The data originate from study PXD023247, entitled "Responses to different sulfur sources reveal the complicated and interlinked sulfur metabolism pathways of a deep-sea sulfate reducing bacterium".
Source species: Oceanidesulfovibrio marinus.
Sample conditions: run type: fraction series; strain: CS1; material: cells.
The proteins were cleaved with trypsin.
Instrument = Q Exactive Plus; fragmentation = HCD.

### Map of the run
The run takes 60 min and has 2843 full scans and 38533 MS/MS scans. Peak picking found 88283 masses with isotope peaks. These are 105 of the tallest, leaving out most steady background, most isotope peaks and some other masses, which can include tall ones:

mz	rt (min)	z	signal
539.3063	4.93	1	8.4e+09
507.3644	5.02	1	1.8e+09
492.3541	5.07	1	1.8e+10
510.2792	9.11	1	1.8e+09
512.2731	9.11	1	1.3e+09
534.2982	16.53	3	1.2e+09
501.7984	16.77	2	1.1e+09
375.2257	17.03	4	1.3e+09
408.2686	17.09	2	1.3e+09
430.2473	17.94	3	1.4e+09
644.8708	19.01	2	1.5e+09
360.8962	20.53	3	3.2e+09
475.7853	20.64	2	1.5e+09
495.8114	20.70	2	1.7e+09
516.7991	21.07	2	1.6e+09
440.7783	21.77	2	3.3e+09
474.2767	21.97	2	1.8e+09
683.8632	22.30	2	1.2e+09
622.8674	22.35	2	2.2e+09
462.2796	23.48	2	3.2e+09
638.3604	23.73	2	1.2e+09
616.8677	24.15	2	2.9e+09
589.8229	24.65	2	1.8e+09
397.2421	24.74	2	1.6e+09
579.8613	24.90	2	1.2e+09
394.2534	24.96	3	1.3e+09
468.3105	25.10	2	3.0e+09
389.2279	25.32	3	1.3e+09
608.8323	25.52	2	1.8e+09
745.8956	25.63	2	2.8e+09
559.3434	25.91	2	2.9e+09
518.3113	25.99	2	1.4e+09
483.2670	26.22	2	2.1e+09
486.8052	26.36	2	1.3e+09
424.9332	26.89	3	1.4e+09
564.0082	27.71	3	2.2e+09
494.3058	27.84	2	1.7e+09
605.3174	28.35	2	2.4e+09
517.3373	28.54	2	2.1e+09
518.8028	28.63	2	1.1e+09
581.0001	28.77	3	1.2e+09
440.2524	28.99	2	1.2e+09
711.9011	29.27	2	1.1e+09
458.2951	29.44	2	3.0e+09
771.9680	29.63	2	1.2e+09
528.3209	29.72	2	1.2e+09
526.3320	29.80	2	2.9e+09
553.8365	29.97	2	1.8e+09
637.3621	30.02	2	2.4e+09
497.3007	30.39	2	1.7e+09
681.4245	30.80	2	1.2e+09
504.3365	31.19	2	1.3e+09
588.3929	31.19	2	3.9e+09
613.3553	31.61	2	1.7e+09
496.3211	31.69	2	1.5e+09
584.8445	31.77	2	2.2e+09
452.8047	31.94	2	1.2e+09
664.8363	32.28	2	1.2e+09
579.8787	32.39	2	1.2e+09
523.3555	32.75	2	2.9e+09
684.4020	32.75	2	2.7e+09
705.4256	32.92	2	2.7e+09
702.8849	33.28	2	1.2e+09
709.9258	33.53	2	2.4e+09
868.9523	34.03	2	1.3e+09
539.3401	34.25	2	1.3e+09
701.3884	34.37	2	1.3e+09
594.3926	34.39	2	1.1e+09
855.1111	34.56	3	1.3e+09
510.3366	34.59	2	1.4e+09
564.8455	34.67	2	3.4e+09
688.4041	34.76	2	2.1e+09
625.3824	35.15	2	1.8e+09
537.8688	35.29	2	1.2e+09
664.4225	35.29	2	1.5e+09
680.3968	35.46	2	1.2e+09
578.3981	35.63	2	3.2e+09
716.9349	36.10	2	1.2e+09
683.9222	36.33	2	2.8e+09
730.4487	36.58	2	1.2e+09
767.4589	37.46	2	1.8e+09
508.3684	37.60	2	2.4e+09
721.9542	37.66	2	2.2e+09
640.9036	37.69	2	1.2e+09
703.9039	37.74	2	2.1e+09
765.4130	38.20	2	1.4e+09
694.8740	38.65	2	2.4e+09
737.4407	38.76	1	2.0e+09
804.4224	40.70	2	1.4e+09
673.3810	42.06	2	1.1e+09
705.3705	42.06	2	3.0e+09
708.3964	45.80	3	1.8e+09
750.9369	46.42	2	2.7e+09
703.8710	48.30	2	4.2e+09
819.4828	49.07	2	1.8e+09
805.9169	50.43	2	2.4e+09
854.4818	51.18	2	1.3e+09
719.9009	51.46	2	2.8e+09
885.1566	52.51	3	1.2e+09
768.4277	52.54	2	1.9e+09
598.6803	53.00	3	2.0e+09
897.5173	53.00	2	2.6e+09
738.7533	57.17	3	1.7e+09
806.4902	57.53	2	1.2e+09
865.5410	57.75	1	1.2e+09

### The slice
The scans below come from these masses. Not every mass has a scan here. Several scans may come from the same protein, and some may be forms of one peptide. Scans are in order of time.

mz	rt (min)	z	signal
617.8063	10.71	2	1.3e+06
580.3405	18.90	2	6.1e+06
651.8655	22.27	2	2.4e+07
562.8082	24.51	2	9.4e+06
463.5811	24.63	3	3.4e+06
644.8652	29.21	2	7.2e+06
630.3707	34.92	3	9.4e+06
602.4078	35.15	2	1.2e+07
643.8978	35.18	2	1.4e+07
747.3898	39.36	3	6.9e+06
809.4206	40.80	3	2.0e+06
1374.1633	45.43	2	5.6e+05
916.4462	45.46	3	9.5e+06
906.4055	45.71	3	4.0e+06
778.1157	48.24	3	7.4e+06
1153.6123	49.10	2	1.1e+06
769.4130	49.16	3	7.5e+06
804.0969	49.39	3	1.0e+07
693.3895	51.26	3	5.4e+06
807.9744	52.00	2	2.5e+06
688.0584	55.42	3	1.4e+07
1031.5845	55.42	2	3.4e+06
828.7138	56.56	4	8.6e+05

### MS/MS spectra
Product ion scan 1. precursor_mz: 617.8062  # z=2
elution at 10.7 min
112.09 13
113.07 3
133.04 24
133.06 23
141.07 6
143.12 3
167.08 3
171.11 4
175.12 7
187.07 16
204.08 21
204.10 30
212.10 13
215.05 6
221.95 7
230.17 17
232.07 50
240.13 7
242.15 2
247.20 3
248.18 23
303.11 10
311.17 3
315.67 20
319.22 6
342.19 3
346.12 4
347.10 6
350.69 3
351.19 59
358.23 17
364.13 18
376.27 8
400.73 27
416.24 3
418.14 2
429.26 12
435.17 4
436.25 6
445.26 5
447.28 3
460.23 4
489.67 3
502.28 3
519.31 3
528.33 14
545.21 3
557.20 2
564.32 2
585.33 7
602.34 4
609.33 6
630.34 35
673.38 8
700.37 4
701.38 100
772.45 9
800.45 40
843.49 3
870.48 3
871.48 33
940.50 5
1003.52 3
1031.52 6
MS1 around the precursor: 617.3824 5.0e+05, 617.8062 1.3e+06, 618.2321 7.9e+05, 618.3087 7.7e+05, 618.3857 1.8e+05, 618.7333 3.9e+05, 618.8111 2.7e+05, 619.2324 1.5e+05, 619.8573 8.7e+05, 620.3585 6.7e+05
Best match: [TMT6plex]-GASGQAVAC[Carbamidomethyl]AN - 0.99
Fragment matches: b(6) 701.38 | int. AC[Carbamidomethyl] 232.07 | b(7) 800.45 | b(5) 630.34 | b(8) 871.48 | y(2) 204.10 | Imm-C(cam) 133.04 | y(1) 133.06 | int. AC[Carbamidomethyl]-CO 204.08 | y(3) 364.13 | whole tag 230.17 | b(2) 358.23 | y(2)-NH3 187.07 | int. AC[Carbamidomethyl]A 303.11 | a(7) 772.45 | a(6) 673.38 | b(9) 1031.52 | y(3)-NH3 347.10 | b(3) 445.26 | y(4) 435.17 | int. AV 171.11 | y(3)-H2O 346.12 | a(5) 602.34 | b(4) 502.28 | a(8) 843.49 | int. AV-CO 143.12 | a(9) 1003.52 | y(4)-NH3 418.14 | int. AVA 242.15

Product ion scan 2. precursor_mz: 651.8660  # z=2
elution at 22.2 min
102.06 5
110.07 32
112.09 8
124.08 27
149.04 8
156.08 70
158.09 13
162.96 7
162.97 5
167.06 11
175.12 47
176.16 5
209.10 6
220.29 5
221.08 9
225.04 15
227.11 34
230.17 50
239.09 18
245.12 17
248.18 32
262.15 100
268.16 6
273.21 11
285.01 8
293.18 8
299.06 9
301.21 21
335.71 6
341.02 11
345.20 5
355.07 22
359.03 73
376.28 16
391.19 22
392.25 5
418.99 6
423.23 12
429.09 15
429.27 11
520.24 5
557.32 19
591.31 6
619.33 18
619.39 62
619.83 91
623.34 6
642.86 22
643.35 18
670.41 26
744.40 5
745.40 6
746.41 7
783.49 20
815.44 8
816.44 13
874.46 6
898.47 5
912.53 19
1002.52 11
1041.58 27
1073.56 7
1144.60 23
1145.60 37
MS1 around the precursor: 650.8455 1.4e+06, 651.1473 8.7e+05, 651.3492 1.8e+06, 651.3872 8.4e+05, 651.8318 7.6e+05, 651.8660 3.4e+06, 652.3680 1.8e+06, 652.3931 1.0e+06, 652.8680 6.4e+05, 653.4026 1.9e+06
Best match: [TMT6plex]-AQQLIEESR - 0.99
Fragment matches: y(2) 262.15 | whole tag 230.17 | y(1) 175.12 | b(7) 1041.58 | b(4) 670.41 | precursor-H2O++ 642.86 | y(3) 391.19 | b(1) 301.21 | b(5) 783.49 | b(6) 912.53 | b(3) 557.32 | precursor-NH3++ 643.35 | y(2)-NH3 245.12 | y(1)-NH3 158.09 | a(1) 273.21 | y(8) 1002.52 | b(2) 429.27 | Imm-R-NH3 112.09 | y(6) 746.41 | y(7) 874.46 | Imm-E 102.06 | y(4) 520.24

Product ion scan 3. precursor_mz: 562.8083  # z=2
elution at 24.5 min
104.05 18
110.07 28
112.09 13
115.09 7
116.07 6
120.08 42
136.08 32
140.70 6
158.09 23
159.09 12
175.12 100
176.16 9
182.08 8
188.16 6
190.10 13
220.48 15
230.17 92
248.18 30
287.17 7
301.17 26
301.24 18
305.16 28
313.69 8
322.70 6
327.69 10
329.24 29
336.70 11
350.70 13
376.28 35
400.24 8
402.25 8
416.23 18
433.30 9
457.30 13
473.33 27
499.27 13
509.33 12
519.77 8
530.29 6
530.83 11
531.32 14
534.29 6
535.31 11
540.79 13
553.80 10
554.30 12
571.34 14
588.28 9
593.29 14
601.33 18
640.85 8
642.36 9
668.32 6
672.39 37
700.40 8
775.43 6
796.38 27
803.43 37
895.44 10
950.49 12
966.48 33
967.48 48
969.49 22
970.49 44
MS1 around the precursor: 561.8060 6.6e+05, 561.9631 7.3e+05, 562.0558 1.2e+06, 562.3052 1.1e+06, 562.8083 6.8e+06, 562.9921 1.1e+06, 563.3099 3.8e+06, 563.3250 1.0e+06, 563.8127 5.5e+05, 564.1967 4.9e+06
Best match: [TMT6plex]-VQNTMFR - 0.99
Fragment matches: y(1) 175.12 | whole tag 230.17 | Imm-F 120.08 | b(4) 672.39 | b(5) 803.43 | b(1) 329.24 | y(2)-NH3 305.16 | y(6) 796.38 | y(1)-NH3 158.09 | a(1) 301.24 | Imm-M 104.05 | b(3) 571.34 | Imm-R-NH3 112.09 | b(2) 457.30 | precursor-H2O++ iso1 554.30 | b(6) 950.49 | precursor-H2O++ 553.80 | a(5) 775.43 | y(5) 668.32

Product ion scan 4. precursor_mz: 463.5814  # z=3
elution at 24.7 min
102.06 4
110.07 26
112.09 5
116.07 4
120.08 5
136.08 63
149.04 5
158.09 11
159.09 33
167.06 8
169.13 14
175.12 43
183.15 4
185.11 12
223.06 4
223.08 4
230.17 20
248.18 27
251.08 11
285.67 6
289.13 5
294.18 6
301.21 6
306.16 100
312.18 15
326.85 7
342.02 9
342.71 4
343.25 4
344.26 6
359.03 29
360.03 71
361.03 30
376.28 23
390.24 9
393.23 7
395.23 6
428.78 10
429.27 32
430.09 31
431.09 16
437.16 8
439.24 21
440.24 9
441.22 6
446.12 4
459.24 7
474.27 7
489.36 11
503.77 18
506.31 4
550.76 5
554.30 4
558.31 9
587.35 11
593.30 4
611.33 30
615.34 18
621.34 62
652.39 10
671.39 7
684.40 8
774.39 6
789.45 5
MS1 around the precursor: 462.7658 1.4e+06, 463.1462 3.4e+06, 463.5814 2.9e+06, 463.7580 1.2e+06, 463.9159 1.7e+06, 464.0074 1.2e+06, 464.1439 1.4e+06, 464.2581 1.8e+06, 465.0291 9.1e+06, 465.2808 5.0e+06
Best match: [TMT6plex]-AQWYGLEHR - 0.99
Fragment matches: Imm-Y 136.08 | y(1) 175.12 | Imm-W 159.09 | b(2) 429.27 | y(5) 611.33 | Imm-H 110.07 | whole tag 230.17 | b(3) 615.34 | y(2) 312.18 | a(3) 587.35 | y(1)-NH3 158.09 | b(1) 301.21 | y(3) 441.22 | y(6) 774.39 | Imm-R-NH3 112.09 | y(4) 554.30 | Imm-E 102.06

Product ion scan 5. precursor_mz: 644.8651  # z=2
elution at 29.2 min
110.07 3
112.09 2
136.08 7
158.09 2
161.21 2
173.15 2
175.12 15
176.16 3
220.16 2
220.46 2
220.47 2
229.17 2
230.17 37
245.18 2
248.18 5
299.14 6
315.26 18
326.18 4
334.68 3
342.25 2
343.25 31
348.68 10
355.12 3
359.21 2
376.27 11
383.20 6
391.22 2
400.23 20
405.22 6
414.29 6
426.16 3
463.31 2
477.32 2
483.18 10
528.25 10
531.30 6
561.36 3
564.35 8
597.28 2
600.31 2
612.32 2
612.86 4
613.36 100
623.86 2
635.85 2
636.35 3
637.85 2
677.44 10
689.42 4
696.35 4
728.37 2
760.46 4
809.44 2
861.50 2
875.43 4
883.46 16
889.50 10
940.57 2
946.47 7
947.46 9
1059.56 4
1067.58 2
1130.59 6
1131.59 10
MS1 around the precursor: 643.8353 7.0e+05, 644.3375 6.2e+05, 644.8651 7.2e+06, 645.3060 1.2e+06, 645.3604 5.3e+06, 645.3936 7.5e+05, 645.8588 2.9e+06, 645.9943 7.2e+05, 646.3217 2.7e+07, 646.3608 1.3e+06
Best match: [TMT6plex]-LAFQAEGPAR - 0.99
Fragment matches: whole tag 230.17 | b(1) 343.25 | y(4) 400.23 | a(1) 315.26 | y(1) 175.12 | b(6) 889.50 | y(9) 946.47 | b(2) 414.29 | y(4)-NH3 383.20 | b(4) 689.42 | b(5) 760.46 | y(8) 875.43 | y(3)-NH3 326.18 | b(3) 561.36 | precursor-NH3++ 636.35 | y(1)-NH3 158.09 | precursor-H2O++ 635.85 | y(6) 600.31 | a(6) 861.50 | Imm-R-NH3 112.09 | y(7) 728.37

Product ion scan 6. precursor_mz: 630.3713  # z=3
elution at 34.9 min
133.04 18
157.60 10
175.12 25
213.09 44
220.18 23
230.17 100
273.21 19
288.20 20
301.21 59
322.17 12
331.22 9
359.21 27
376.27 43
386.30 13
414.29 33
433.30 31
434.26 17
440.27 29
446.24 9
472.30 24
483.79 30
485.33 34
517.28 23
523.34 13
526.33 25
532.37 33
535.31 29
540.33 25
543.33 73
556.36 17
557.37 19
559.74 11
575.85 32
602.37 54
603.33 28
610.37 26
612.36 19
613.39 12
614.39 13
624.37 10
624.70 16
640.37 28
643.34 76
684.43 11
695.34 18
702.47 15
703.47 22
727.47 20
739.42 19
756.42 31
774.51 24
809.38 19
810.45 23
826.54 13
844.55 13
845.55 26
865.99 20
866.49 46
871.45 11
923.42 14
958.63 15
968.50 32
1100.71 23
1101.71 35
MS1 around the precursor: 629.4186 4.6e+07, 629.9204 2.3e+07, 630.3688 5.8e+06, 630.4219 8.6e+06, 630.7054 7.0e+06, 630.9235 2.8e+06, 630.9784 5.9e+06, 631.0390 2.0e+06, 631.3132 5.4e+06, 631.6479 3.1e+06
Best match: [TMT6plex]-K[TMT6plex]YESIAESFK[TMT6plex] - 0.99
Fragment matches: whole tag 230.17 | y(1) 376.27 | b(6)++ 575.85 | b(4)++ 483.79 | b(3)++ 440.27 | b(7)++ 640.37 | y(3) 610.37 | b(5)++ 540.33 | y(5) 810.45 | y(4) 739.42 | precursor-H2O+++ iso1 624.70 | y(2) 523.34 | precursor-H2O+++ 624.37
Probably mixed in: [TMT6plex]-GFTC[Carbamidomethyl]NNPDIPEELR (3+, m/z 630.98): y(1) 175.12 | y(2) 288.20 | b(2) 434.26 | b(3) 535.31 | y(5) 643.34 | b(4) 695.34 | y(6) 756.42 | b(5) 809.38 | y(7) 871.45 | b(6) 923.42 | y(8) 968.50

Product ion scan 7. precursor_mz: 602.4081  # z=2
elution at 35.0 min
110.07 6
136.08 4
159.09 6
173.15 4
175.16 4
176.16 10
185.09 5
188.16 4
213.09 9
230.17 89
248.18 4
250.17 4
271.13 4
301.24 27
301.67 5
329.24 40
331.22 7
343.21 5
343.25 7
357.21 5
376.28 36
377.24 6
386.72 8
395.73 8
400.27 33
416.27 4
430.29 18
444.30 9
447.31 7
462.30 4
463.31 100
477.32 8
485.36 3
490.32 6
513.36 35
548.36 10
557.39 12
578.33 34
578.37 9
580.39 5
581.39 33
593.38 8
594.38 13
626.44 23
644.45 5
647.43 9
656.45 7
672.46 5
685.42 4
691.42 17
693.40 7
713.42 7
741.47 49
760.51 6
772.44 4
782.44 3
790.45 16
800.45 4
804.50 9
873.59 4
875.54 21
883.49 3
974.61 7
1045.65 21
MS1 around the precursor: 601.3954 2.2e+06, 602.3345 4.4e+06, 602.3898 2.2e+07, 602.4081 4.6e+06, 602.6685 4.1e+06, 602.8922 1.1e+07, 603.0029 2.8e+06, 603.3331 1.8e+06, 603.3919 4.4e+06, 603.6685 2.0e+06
Best match: [TMT6plex]-TLLVTAK[TMT6plex] - 0.90
Fragment matches: whole tag 230.17 | y(1) 376.28 | y(2)-NH3 430.29 | b(3) 557.39 | y(3) 548.36 | b(2) 444.30 | y(4) 647.43 | b(1) 331.22 | b(4) 656.45 | y(2) 447.31 | y(5) 760.51 | y(6) 873.59

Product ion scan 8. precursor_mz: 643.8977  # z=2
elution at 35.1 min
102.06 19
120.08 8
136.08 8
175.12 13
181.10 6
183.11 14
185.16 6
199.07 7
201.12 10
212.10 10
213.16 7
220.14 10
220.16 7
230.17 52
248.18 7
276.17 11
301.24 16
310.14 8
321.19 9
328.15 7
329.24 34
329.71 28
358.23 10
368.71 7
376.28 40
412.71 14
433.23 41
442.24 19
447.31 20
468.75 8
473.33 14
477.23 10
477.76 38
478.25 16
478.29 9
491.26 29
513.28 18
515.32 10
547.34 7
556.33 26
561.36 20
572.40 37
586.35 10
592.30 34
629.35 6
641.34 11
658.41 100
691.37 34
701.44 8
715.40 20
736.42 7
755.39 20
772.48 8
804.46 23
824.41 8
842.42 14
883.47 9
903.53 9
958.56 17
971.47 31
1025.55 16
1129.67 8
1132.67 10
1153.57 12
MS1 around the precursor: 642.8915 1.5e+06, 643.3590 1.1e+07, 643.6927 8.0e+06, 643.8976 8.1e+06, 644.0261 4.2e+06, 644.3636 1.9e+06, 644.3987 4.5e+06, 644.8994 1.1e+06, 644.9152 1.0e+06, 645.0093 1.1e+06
Best match: [TMT6plex]-VWAEPVK[TMT6plex] - 0.98
Fragment matches: whole tag 230.17 | y(1) 376.28 | y(3) 572.40 | b(1) 329.24 | b(4) 715.40 | Imm-E 102.06 | y(6) 958.56 | a(1) 301.24 | b(2) 515.32 | b(3) 586.35 | y(4) 701.44 | y(5) 772.48
Probably mixed in: [TMT6plex]-QPTPTEAAVLVTGTSAR (3+, m/z 643.36): y(1) 175.12 | y(5) 491.26 | b(3) 556.33 | y(6) 592.30 | y(7) 691.37 | y(8) 804.46 | b(6) 883.47 | y(9) 903.53 | b(8) 1025.55

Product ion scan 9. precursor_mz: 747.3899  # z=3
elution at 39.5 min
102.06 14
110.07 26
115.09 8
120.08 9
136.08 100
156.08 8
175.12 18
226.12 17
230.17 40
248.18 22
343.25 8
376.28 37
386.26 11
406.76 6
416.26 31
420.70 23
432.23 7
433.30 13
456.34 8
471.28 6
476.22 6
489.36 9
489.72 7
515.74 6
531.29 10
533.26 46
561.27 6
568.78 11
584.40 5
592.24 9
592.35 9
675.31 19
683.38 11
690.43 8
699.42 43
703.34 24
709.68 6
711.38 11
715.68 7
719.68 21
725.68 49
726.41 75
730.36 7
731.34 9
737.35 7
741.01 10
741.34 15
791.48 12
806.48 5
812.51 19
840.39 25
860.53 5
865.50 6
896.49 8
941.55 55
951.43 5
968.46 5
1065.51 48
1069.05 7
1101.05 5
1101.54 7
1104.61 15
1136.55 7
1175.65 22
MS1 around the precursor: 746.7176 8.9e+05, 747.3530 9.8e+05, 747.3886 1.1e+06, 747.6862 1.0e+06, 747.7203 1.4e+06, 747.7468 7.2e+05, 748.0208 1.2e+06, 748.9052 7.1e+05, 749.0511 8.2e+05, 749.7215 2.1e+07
Best match: [TMT6plex]-LLGADLEYAPQHGDDLGAR - 0.99
Fragment matches: Imm-Y 136.08 | b(7) 941.55 | y(10) 1065.51 | y(10)++ 533.26 | b(5) 699.42 | whole tag 230.17 | y(4) 416.26 | Imm-H 110.07 | y(8) 840.39 | y(7) 703.34 | y(8)++ 420.70 | b(9) 1175.65 | b(6) 812.51 | y(1) 175.12 | int. PQ 226.12 | b(8) 1104.61 | Imm-E 102.06 | y(11)++ 568.78 | y(5) 531.29 | b(2) 456.34 | b(1) 343.25 | y(11) 1136.55 | y(9)-NH3++ 476.22 | b(4) 584.40 | y(9) 968.46 | y(9)-NH3 951.43

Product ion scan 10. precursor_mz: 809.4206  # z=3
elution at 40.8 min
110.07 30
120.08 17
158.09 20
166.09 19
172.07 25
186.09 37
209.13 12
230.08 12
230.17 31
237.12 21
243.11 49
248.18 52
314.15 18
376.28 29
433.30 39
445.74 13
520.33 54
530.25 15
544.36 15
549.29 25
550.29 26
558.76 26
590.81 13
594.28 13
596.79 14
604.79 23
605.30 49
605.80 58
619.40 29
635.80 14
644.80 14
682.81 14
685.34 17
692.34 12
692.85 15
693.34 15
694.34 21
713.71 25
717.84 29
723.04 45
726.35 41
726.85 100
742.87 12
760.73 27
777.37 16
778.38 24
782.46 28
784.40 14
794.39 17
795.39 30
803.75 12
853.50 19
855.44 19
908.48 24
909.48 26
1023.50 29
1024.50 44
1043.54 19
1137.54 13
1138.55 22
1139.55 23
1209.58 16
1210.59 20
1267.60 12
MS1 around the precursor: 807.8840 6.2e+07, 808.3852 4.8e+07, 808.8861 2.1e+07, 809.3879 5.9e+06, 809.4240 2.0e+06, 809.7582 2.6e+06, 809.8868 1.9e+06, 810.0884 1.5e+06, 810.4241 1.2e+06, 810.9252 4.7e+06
Best match: [TMT6plex]-DNPDLAGM[Oxidation]GATLTAAYVSGK[TMT6plex] - 0.90
Fragment matches: y(3) 520.33 | y(2) 433.30 | whole tag 230.17 | y(4) 619.40 | y(1) 376.28 | y(5) 782.46 | y(6) 853.50 | b(6) 855.44 | b(5) 784.40 | precursor-NH3+++ 803.75

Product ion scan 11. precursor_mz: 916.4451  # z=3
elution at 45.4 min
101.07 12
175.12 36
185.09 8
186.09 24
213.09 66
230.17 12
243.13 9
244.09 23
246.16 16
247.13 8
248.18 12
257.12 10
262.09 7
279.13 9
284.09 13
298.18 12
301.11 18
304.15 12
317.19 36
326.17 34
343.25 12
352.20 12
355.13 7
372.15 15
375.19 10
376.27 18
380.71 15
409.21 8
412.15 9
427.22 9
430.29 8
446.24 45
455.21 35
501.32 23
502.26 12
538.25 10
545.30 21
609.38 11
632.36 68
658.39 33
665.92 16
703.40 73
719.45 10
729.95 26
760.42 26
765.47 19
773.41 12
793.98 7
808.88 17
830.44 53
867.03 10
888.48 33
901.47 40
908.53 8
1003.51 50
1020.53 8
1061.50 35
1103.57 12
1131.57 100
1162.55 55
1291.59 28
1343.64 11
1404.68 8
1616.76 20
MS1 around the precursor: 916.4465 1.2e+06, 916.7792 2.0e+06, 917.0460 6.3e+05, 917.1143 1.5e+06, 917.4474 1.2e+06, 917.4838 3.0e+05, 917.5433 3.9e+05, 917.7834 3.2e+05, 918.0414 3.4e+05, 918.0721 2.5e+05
Best match: [TMT6plex]-LSAMAGQDQPDLETC[Carbamidomethyl]AGDLVEAAR - 0.99
Fragment matches: b(9) 1131.57 | b(5) 703.40 | b(4) 632.36 | int. PD 213.09 | y(11) 1162.55 | y(8) 830.44 | b(8) 1003.51 | y(4) 446.24 | y(9) 901.47 | y(1) 175.12 | y(3) 317.19 | y(10) 1061.50 | int. PDLE 455.21 | int. PDL 326.17 | b(7) 888.48 | y(6) 658.39 | y(12) 1291.59 | b(6) 760.42 | int. GQ 186.09 | int. QD 244.09 | b(3) 501.32 | y(5) 545.30 | y(15) 1616.76 | int. GQD 301.11 | y(15)++ 808.88 | y(2) 246.16 | int. QDQ 372.15 | y(7) 773.41 | whole tag 230.17 | Imm-Q 101.07 | a(9) 1103.57 | b(1) 343.25 | b(11) 1343.64 | int. AGQ 257.12 | int. LE 243.13 | b(2) 430.29 | y(13) 1404.68 | int. PD-CO 185.09 | int. TC[Carbamidomethyl] 262.09

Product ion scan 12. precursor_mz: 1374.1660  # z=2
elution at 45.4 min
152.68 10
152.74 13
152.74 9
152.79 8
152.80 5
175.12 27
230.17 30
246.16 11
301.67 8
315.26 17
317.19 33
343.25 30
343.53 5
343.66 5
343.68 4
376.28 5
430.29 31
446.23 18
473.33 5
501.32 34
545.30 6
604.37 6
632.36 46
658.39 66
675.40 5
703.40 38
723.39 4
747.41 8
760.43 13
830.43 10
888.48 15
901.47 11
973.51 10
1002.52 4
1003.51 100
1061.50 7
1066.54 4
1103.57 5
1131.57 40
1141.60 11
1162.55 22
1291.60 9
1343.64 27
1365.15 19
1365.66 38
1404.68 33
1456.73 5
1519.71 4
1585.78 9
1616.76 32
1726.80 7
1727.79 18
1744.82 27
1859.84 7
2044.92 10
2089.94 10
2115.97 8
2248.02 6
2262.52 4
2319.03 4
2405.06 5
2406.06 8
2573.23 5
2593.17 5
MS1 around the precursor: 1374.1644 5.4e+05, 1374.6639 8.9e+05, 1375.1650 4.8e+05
The same neutral mass as scan 11, at another charge and at about the same time. Recurring here: scan 11's y(6), y(8), y(9), y(10), y(11), y(12), y(13) and y(15).
Best match: [TMT6plex]-LSAMAGQDQPDLETC[Carbamidomethyl]AGDLVEAAR - 0.99
Fragment matches: b(8) 1003.51 | y(6) 658.39 | b(4) 632.36 | b(9) 1131.57 | b(5) 703.40 | precursor-NH3++ 1365.66 | b(3) 501.32 | y(13) 1404.68 | y(3) 317.19 | y(15) 1616.76 | b(2) 430.29 | b(1) 343.25 | whole tag 230.17 | y(16) 1744.82 | y(1) 175.12 | b(11) 1343.64 | y(11) 1162.55 | precursor-H2O++ 1365.15 | y(4) 446.23 | y(16)-NH3 1727.79 | a(1) 315.26 | b(7) 888.48 | b(6) 760.43 | y(9) 901.47 | y(2) 246.16 | y(8) 830.43 | y(19) 2044.92 | b(18) 2089.94 | y(12) 1291.60 | b(13) 1585.78 | y(20) 2115.97 | y(23) iso1 2406.06 | y(10) 1061.50 | y(17) 1859.84 | y(16)-H2O 1726.80 | y(5) 545.30 | a(4) 604.37 | b(12) 1456.73 | a(5) 675.40 | a(9) 1103.57 | a(3) 473.33 | y(23) 2405.06 | y(14) 1519.71

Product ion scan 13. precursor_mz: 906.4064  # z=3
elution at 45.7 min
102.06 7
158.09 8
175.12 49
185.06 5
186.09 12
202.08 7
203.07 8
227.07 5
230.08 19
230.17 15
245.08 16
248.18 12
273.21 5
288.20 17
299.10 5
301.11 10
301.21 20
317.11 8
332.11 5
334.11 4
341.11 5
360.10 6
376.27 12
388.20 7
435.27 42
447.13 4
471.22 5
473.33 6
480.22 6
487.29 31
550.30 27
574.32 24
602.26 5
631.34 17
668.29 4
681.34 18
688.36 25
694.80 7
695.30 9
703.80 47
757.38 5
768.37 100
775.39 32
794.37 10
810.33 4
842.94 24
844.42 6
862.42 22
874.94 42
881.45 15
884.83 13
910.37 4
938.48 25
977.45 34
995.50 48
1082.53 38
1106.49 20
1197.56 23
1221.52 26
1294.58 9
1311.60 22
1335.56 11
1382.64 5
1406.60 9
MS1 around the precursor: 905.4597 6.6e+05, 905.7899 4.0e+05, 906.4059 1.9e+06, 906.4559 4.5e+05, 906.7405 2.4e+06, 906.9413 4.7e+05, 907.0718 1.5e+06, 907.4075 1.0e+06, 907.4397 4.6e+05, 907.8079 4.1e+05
Best match: [TMT6plex]-AWSGGSSDEDNANDSGGISMDFLR - 0.99
Fragment matches: y(6) 768.37 | y(1) 175.12 | y(9) 995.50 | y(3) 435.27 | y(10) 1082.53 | b(8) 977.45 | b(6) 775.39 | b(2) 487.29 | y(4) 550.30 | b(10) 1221.52 | y(8) 938.48 | b(5) 688.36 | b(3) 574.32 | y(11) 1197.56 | b(7) 862.42 | y(12) 1311.60 | b(1) 301.21 | b(9) 1106.49 | int. DN 230.08 | y(5) 681.34 | y(2) 288.20 | b(4) 631.34 | int. DE 245.08 | whole tag 230.17 | y(7) 881.45 | int. NA 186.09 | b(11) 1335.56 | int. DNA 301.11 | b(12) 1406.60 | y(12)-NH3 1294.58 | y(1)-NH3 158.09 | int. SD 203.07 | int. NDS 317.11 | Imm-E 102.06 | int. SGG 202.08 | b(7)-H2O 844.42 | int. DED 360.10 | int. SD-H2O 185.06 | int. NDS-H2O 299.10 | y(13) 1382.64 | b(6)-H2O 757.38 | int. DE-H2O 227.07 | a(1) 273.21 | int. SDE 332.11 | int. SDED 447.13 | int. SMD 334.11

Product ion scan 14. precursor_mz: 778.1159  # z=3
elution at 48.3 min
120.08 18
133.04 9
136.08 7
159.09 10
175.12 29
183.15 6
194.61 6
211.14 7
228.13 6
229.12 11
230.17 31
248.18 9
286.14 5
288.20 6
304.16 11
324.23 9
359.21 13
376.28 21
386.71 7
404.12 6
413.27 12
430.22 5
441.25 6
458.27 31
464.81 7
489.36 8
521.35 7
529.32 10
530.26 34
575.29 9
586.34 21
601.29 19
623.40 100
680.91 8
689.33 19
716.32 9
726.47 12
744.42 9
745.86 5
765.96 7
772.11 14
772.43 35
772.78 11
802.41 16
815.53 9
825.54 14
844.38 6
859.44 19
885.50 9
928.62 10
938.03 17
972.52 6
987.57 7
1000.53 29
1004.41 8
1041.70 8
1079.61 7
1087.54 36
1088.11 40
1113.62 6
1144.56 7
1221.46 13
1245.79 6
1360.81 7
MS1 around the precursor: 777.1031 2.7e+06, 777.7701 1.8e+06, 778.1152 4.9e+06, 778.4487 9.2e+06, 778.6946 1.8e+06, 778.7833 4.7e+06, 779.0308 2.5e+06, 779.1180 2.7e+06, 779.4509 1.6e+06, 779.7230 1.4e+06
Best match: [TMT6plex]-ESENIGIDGFLLK[TMT6plex]PVSR - 0.99
Fragment matches: y(9)++ 623.40 | b(8) 1087.54 | y(4) 458.27 | whole tag 230.17 | y(1) 175.12 | b(4) 689.33 | b(6) 859.44 | Imm-F 120.08 | b(13)++ 938.03 | b(5) 802.41 | precursor-H2O+++ 772.11 | b(1) 359.21 | int. ID 229.12 | y(6) 928.62 | b(3) 575.29 | y(5) 815.53 | y(10)++ 680.91 | y(7) 1041.70 | y(7)++ 521.35 | y(6)++ 464.81 | y(12)++ 765.96 | b(9) 1144.56 | b(16)++ 1079.61 | y(10) 1360.81 | y(16)++ 987.57 | b(7) 972.52 | int. NI 228.13 | y(9) 1245.79 | y(4)-NH3 441.25 | int. GID 286.14
Probably mixed in: [TMT6plex]-DLAGWIDLGC[Carbamidomethyl]C[Carbamidomethyl]QDAPEER (3+, m/z 778.70): y(2) 304.16 | b(3) 529.32 | y(4) 530.26 | b(4) 586.34 | y(5) 601.29 | y(6) 716.32 | y(7) 844.38 | b(6) 885.50 | b(7) 1000.53 | y(8) 1004.41 | b(8) 1113.62 | y(10) 1221.46

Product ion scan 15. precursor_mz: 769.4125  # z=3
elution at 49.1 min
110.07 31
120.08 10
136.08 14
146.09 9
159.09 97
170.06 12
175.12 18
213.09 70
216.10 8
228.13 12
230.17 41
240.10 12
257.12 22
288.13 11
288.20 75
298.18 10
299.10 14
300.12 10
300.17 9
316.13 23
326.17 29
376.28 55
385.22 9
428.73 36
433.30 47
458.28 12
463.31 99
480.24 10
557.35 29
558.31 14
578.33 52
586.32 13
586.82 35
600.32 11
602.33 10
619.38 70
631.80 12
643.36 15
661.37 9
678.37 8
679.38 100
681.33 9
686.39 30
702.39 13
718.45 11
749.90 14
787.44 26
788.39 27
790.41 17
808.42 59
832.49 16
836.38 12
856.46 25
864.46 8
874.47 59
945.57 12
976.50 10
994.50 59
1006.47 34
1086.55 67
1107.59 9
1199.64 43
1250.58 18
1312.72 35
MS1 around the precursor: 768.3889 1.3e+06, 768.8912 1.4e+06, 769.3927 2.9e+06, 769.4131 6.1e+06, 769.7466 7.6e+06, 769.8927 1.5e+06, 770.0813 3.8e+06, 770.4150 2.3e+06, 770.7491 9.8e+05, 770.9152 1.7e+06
Best match: [TMT6plex]-DLVETSPDLIWETDSK[TMT6plex] - 0.99
Fragment matches: y(4) 679.38 | y(2) 463.31 | Imm-W 159.09 | int. PD 213.09 | b(8) 1086.55 | y(5) 808.42 | b(6) 874.47 | y(6) 994.50 | y(1) 376.28 | y(3) 578.33 | b(9) 1199.64 | whole tag 230.17 | b(10) 1312.72 | b(4) 686.39 | b(3) 557.35 | int. PDL 326.17 | b(5) 787.44 | b(6)-H2O 856.46 | int. WE 316.13 | y(5)-H2O 790.41 | b(2) 458.28 | int. WE-CO 288.13 | int. SPD 300.12 | y(6)-H2O 976.50 | y(4)-H2O 661.37 | y(7) 1107.59 | int. IW 300.17

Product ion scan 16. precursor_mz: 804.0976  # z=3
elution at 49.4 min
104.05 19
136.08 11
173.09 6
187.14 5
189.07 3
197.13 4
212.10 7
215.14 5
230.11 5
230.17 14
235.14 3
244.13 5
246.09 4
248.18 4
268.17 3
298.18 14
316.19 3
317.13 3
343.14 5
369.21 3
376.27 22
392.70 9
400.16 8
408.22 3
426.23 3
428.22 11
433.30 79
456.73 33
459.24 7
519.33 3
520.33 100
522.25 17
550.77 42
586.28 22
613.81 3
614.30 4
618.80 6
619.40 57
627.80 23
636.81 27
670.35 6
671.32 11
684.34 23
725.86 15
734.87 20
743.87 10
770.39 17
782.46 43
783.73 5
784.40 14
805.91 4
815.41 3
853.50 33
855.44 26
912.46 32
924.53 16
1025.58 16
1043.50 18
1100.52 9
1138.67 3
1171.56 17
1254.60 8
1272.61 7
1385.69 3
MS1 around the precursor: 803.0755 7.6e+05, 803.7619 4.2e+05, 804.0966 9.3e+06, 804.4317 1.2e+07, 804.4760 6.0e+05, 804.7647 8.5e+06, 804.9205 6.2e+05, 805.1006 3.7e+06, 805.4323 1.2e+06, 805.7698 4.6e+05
Compared with scan 10, the neutral mass is about 15.97 Da lighter. Shared peaks include scan 10's b(5), b(6), y(1), y(2), y(3), y(4), y(5) and y(6).
Best match: [TMT6plex]-DNPDLAGMGATLTAAYVSGK[TMT6plex] - 0.99
Fragment matches: y(3) 520.33 | y(2) 433.30 | y(4) 619.40 | y(5) 782.46 | y(6) 853.50 | b(7) 912.46 | b(6) 855.44 | y(1) 376.27 | Imm-M 104.05 | b(8) 1043.50 | b(10) 1171.56 | y(8) 1025.58 | y(7) 924.53 | whole tag 230.17 | int. TLT-H2O 298.18 | b(5) 784.40 | b(4) 671.32 | Imm-Y 136.08 | b(9) 1100.52 | b(11)-H2O 1254.60 | int. NP 212.10 | b(11) 1272.61 | b(2) 459.24 | int. AT 173.09 | int. GAT 230.11 | int. TL 215.14 | int. TAA 244.13 | int. TL-CO 187.14 | int. TL-H2O 197.13 | int. GMG 246.09 | int. GM 189.07 | y(9) 1138.67 | b(12) 1385.69 | int. TLT 316.19 | int. AGMG 317.13

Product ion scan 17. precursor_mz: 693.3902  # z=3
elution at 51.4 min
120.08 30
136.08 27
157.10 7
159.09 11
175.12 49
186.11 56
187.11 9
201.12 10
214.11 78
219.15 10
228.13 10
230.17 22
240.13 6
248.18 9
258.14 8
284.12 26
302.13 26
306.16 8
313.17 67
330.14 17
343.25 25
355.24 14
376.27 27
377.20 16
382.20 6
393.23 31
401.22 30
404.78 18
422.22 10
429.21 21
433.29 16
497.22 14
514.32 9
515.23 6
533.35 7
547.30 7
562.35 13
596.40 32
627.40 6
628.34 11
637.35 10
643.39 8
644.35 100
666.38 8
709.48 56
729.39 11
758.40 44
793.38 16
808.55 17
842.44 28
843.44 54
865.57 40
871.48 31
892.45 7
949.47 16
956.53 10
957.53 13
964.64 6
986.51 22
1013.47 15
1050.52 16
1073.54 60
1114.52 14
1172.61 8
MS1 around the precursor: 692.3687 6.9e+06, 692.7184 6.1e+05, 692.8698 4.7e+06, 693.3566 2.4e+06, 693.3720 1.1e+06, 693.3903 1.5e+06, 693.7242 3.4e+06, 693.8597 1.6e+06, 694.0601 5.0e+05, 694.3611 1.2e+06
Best match: [TMT6plex]-IPVGLVGVTGYTGM[Oxidation]ELAR - 0.99
Fragment matches: b(5) 709.48 | y(1) 175.12 | b(7) 865.57 | b(4) 596.40 | Imm-Y 136.08 | b(1) 343.25 | whole tag 230.17 | b(6) 808.55 | y(9)-CH4SO 949.47 | y(10)-CH4SO 1050.52 | y(7) 793.38 | y(9) 1013.47 | y(10) 1114.52 | y(7)-CH4SO 729.39 | y(6)-CH4SO 628.34 | int. GVT 258.14 | y(8)-CH4SO 892.45 | b(8) 964.64 | int. GVT-H2O 240.13

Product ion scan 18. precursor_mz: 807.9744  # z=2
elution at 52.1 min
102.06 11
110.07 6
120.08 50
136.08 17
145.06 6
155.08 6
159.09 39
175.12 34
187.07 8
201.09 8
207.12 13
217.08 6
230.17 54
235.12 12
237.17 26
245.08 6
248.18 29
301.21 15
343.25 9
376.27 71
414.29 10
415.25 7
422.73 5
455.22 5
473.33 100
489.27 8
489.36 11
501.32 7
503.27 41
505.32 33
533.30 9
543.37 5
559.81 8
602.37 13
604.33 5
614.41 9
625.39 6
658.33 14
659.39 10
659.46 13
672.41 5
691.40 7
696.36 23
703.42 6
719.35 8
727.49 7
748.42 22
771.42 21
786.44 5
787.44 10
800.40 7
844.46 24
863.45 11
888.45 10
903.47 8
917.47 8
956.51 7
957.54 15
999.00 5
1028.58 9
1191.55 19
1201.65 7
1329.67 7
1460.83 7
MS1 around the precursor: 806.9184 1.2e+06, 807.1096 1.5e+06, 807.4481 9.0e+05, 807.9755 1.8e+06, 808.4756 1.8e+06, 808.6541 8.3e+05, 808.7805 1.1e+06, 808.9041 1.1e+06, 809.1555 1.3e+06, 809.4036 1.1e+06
Best match: [TMT6plex]-ALSLLGATLANADR - 0.70
Fragment matches: a(3) 473.33 | whole tag 230.17 | y(1) 175.12 | b(1) 301.21 | b(2) 414.29 | y(9) 888.45 | b(4) 614.41 | b(3) 501.32 | b(5) 727.49 | y(12) 1201.65

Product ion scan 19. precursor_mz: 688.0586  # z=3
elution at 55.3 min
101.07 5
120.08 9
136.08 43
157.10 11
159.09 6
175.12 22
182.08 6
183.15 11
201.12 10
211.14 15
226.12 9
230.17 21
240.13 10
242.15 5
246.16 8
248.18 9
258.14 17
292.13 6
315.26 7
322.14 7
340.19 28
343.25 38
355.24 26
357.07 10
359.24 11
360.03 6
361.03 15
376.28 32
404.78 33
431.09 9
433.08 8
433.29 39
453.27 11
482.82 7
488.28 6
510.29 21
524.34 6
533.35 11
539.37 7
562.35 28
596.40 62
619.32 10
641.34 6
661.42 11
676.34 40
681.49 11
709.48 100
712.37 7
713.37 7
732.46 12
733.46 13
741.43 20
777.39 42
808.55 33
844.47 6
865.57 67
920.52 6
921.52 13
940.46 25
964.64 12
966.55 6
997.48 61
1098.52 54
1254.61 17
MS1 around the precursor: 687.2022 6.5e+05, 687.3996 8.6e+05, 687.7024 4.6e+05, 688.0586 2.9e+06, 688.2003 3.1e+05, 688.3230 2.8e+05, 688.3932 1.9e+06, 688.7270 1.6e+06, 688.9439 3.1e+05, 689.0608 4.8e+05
Relative to scan 17, the neutral mass is about 15.99 Da lighter. Shared peaks include that scan's b(1), b(4), b(5), b(6), b(7), b(8) and y(1). Shifted by that mass: scan 17's y(7) to 777.39, y(9) to 997.48, y(10) to 1098.52.
Best match: [TMT6plex]-IPVGLVGVTGYTGMELAR - 0.99
Fragment matches: b(5) 709.48 | b(7) 865.57 | b(4) 596.40 | y(9) 997.48 | y(10) 1098.52 | Imm-Y 136.08 | y(7) 777.39 | y(6) 676.34 | b(1) 343.25 | b(6) 808.55 | y(8) 940.46 | y(1) 175.12 | whole tag 230.17 | y(12) 1254.61 | int. GVT 258.14 | b(8) 964.64 | int. VG 157.10 | y(3) 359.24 | a(5) 681.49 | int. VT 201.12 | y(5) 619.32 | int. GVT-H2O 240.13 | y(2) 246.16 | int. TGY 322.14 | a(1) 315.26 | b(3) 539.37 | y(4) 488.28

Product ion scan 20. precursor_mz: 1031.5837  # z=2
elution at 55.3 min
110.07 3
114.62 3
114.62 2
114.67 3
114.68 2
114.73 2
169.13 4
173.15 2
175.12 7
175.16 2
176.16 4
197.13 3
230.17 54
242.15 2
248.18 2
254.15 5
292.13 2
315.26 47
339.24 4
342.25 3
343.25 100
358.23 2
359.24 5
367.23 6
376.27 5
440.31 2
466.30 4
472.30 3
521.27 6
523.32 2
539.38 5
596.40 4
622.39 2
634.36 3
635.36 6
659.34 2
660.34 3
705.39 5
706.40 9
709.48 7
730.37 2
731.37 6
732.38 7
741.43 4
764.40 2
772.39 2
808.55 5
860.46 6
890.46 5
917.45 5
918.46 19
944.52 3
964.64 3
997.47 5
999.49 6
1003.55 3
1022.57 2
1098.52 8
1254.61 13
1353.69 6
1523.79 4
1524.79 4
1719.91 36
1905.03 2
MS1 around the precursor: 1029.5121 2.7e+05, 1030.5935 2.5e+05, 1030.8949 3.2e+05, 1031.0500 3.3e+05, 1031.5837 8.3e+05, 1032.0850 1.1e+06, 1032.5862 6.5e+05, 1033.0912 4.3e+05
Same neutral mass as scan 19, in a different charge state and at about the same time. Shared peaks include that scan's b(5), b(6), b(8), y(1), y(3), y(9), y(10) and y(12).
Best match: [TMT6plex]-IPVGLVGVTGYTGMELAR - 0.99
Fragment matches: b(1) 343.25 | whole tag 230.17 | a(1) 315.26 | y(17) 1719.91 | y(12) 1254.61 | y(10) 1098.52 | b(5) 709.48 | y(1) 175.12 | int. PVGL 367.23 | y(17)++ 860.46 | y(13) 1353.69 | b(6) 808.55 | b(3) 539.38 | y(3) 359.24 | y(9) 997.47 | int. PVG 254.15 | y(15) iso1 1524.79 | int. PV-CO 169.13 | y(15) 1523.79 | b(4) 596.40 | int. PVGLV 466.30 | int. PV 197.13 | b(8) 964.64 | b(2) 440.31 | precursor-H2O++ 1022.57 | int. PVGLVG 523.32

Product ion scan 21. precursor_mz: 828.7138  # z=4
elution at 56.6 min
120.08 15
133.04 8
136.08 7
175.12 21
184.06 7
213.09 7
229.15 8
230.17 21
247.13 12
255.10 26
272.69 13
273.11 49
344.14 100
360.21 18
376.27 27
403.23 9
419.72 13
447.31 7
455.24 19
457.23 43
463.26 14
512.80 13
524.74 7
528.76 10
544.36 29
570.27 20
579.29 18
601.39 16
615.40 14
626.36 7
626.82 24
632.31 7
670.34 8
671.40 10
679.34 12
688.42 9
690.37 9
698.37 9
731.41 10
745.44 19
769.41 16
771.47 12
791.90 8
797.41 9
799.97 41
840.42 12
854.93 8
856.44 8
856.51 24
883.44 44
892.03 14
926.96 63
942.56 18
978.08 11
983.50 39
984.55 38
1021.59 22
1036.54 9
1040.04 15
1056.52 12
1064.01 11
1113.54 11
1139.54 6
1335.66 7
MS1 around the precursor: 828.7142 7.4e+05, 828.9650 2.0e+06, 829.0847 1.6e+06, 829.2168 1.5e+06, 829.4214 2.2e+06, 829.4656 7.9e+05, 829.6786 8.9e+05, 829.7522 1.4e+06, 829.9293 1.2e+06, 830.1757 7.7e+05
Best match: [TMT6plex]-FSAYASAETLSATALGSLK[TMT6plex]PGSIVNLER - 0.99
Fragment matches: y(13)++ 799.97 | y(9) 984.55 | y(14)++ 856.51 | y(18)++ 1021.59 | y(1) 175.12 | whole tag 230.17 | y(16)++ 942.56 | b(5) 769.41 | Imm-F 120.08 | int. GSLK[TMT6plex] 615.40 | y(15)++ 892.03 | b(8) 1056.52 | y(12)++ 771.47 | y(17)++ 978.08 | y(10)++ 671.40 | b(4) 698.37 | b(6) 856.44 | Imm-Y 136.08

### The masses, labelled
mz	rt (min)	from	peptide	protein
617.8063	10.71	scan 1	[TMT6plex]-GASGQAVAC[Carbamidomethyl]AN	argC
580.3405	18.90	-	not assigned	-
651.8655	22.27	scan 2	[TMT6plex]-AQQLIEESR	histidine kinase (A0ABX6NDM7)
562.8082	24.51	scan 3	[TMT6plex]-VQNTMFR	histidine kinase (A0ABX6NGE1)
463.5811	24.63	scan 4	[TMT6plex]-AQWYGLEHR	argC
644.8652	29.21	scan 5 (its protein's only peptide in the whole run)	[TMT6plex]-LAFQAEGPAR	General secretion pathway protein GspE (A0A6P1ZEG5) (rests on one peptide)
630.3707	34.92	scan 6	[TMT6plex]-K[TMT6plex]YESIAESFK[TMT6plex]	histidine kinase (A0ABX6NDM7)
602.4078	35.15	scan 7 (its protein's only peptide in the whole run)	[TMT6plex]-TLLVTAK[TMT6plex]	Uncharacterized protein TP-0789 domain-containing protein (A0A6P1ZC31) (rests on one peptide)
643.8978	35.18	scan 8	[TMT6plex]-VWAEPVK[TMT6plex]	histidine kinase (A0ABX6NGE1)
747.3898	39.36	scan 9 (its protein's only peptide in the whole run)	[TMT6plex]-LLGADLEYAPQHGDDLGAR	Glycosyltransferase (A0ABX6NML0) (rests on one peptide)
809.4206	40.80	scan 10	[TMT6plex]-DNPDLAGM[Oxidation]GATLTAAYVSGK[TMT6plex]	Serine/threonine-protein phosphatase (A0ABX6NFS0)
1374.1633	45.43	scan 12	[TMT6plex]-LSAMAGQDQPDLETC[Carbamidomethyl]AGDLVEAAR	Serine/threonine-protein phosphatase (A0ABX6NFS0)
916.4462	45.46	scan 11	[TMT6plex]-LSAMAGQDQPDLETC[Carbamidomethyl]AGDLVEAAR	Serine/threonine-protein phosphatase (A0ABX6NFS0)
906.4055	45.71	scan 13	[TMT6plex]-AWSGGSSDEDNANDSGGISMDFLR	Riboflavin synthase (A0ABX6NF11)
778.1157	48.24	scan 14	[TMT6plex]-ESENIGIDGFLLK[TMT6plex]PVSR	histidine kinase (A0ABX6NDM7)
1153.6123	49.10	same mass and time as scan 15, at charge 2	[TMT6plex]-DLVETSPDLIWETDSK[TMT6plex]	histidine kinase (A0ABX6NDM7)
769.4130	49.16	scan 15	[TMT6plex]-DLVETSPDLIWETDSK[TMT6plex]	histidine kinase (A0ABX6NDM7)
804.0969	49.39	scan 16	[TMT6plex]-DNPDLAGMGATLTAAYVSGK[TMT6plex]	Serine/threonine-protein phosphatase (A0ABX6NFS0)
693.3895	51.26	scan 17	[TMT6plex]-IPVGLVGVTGYTGM[Oxidation]ELAR	argC
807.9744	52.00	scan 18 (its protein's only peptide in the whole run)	[TMT6plex]-ALSLLGATLANADR (uncertain)	Tetratricopeptide repeat-containing protein (A0ABX6NFJ6), if the peptide is right (rests on one peptide)
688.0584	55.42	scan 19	[TMT6plex]-IPVGLVGVTGYTGMELAR	argC
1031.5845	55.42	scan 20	[TMT6plex]-IPVGLVGVTGYTGMELAR	argC
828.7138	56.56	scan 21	[TMT6plex]-FSAYASAETLSATALGSLK[TMT6plex]PGSIVNLER	Riboflavin synthase (A0ABX6NF11)

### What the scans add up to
- Scans 1, 4, 17, 19 and 20: 3 peptides of N-acetyl-gamma-glutamyl-phosphate reductase (argC, A0A6P1ZKI7). These scans cover residues 4-21, 115-123 and 323-333 of its 351 residues.
- Scans 2, 6, 14 and 15: 4 peptides of histidine kinase (E8L03_07065, A0ABX6NDM7). These scans cover residues 370-385, 479-487, 834-850 and 1062-1071 of its 1232 residues.
- Scans 3 and 8: 2 peptides of histidine kinase (E8L03_12165, A0ABX6NGE1). These scans cover residues 222-235 of its 1034 residues.
- Scans 10, 11, 12 and 16: 2 peptides of Serine/threonine-protein phosphatase (E8L03_09065, A0ABX6NFS0). These scans cover residues 87-106 and 203-226 of its 241 residues.
- Scans 13 and 21: 2 peptides of Riboflavin synthase (E8L03_06635, A0ABX6NF11). These scans cover residues 64-91 and 201-224 of its 228 residues.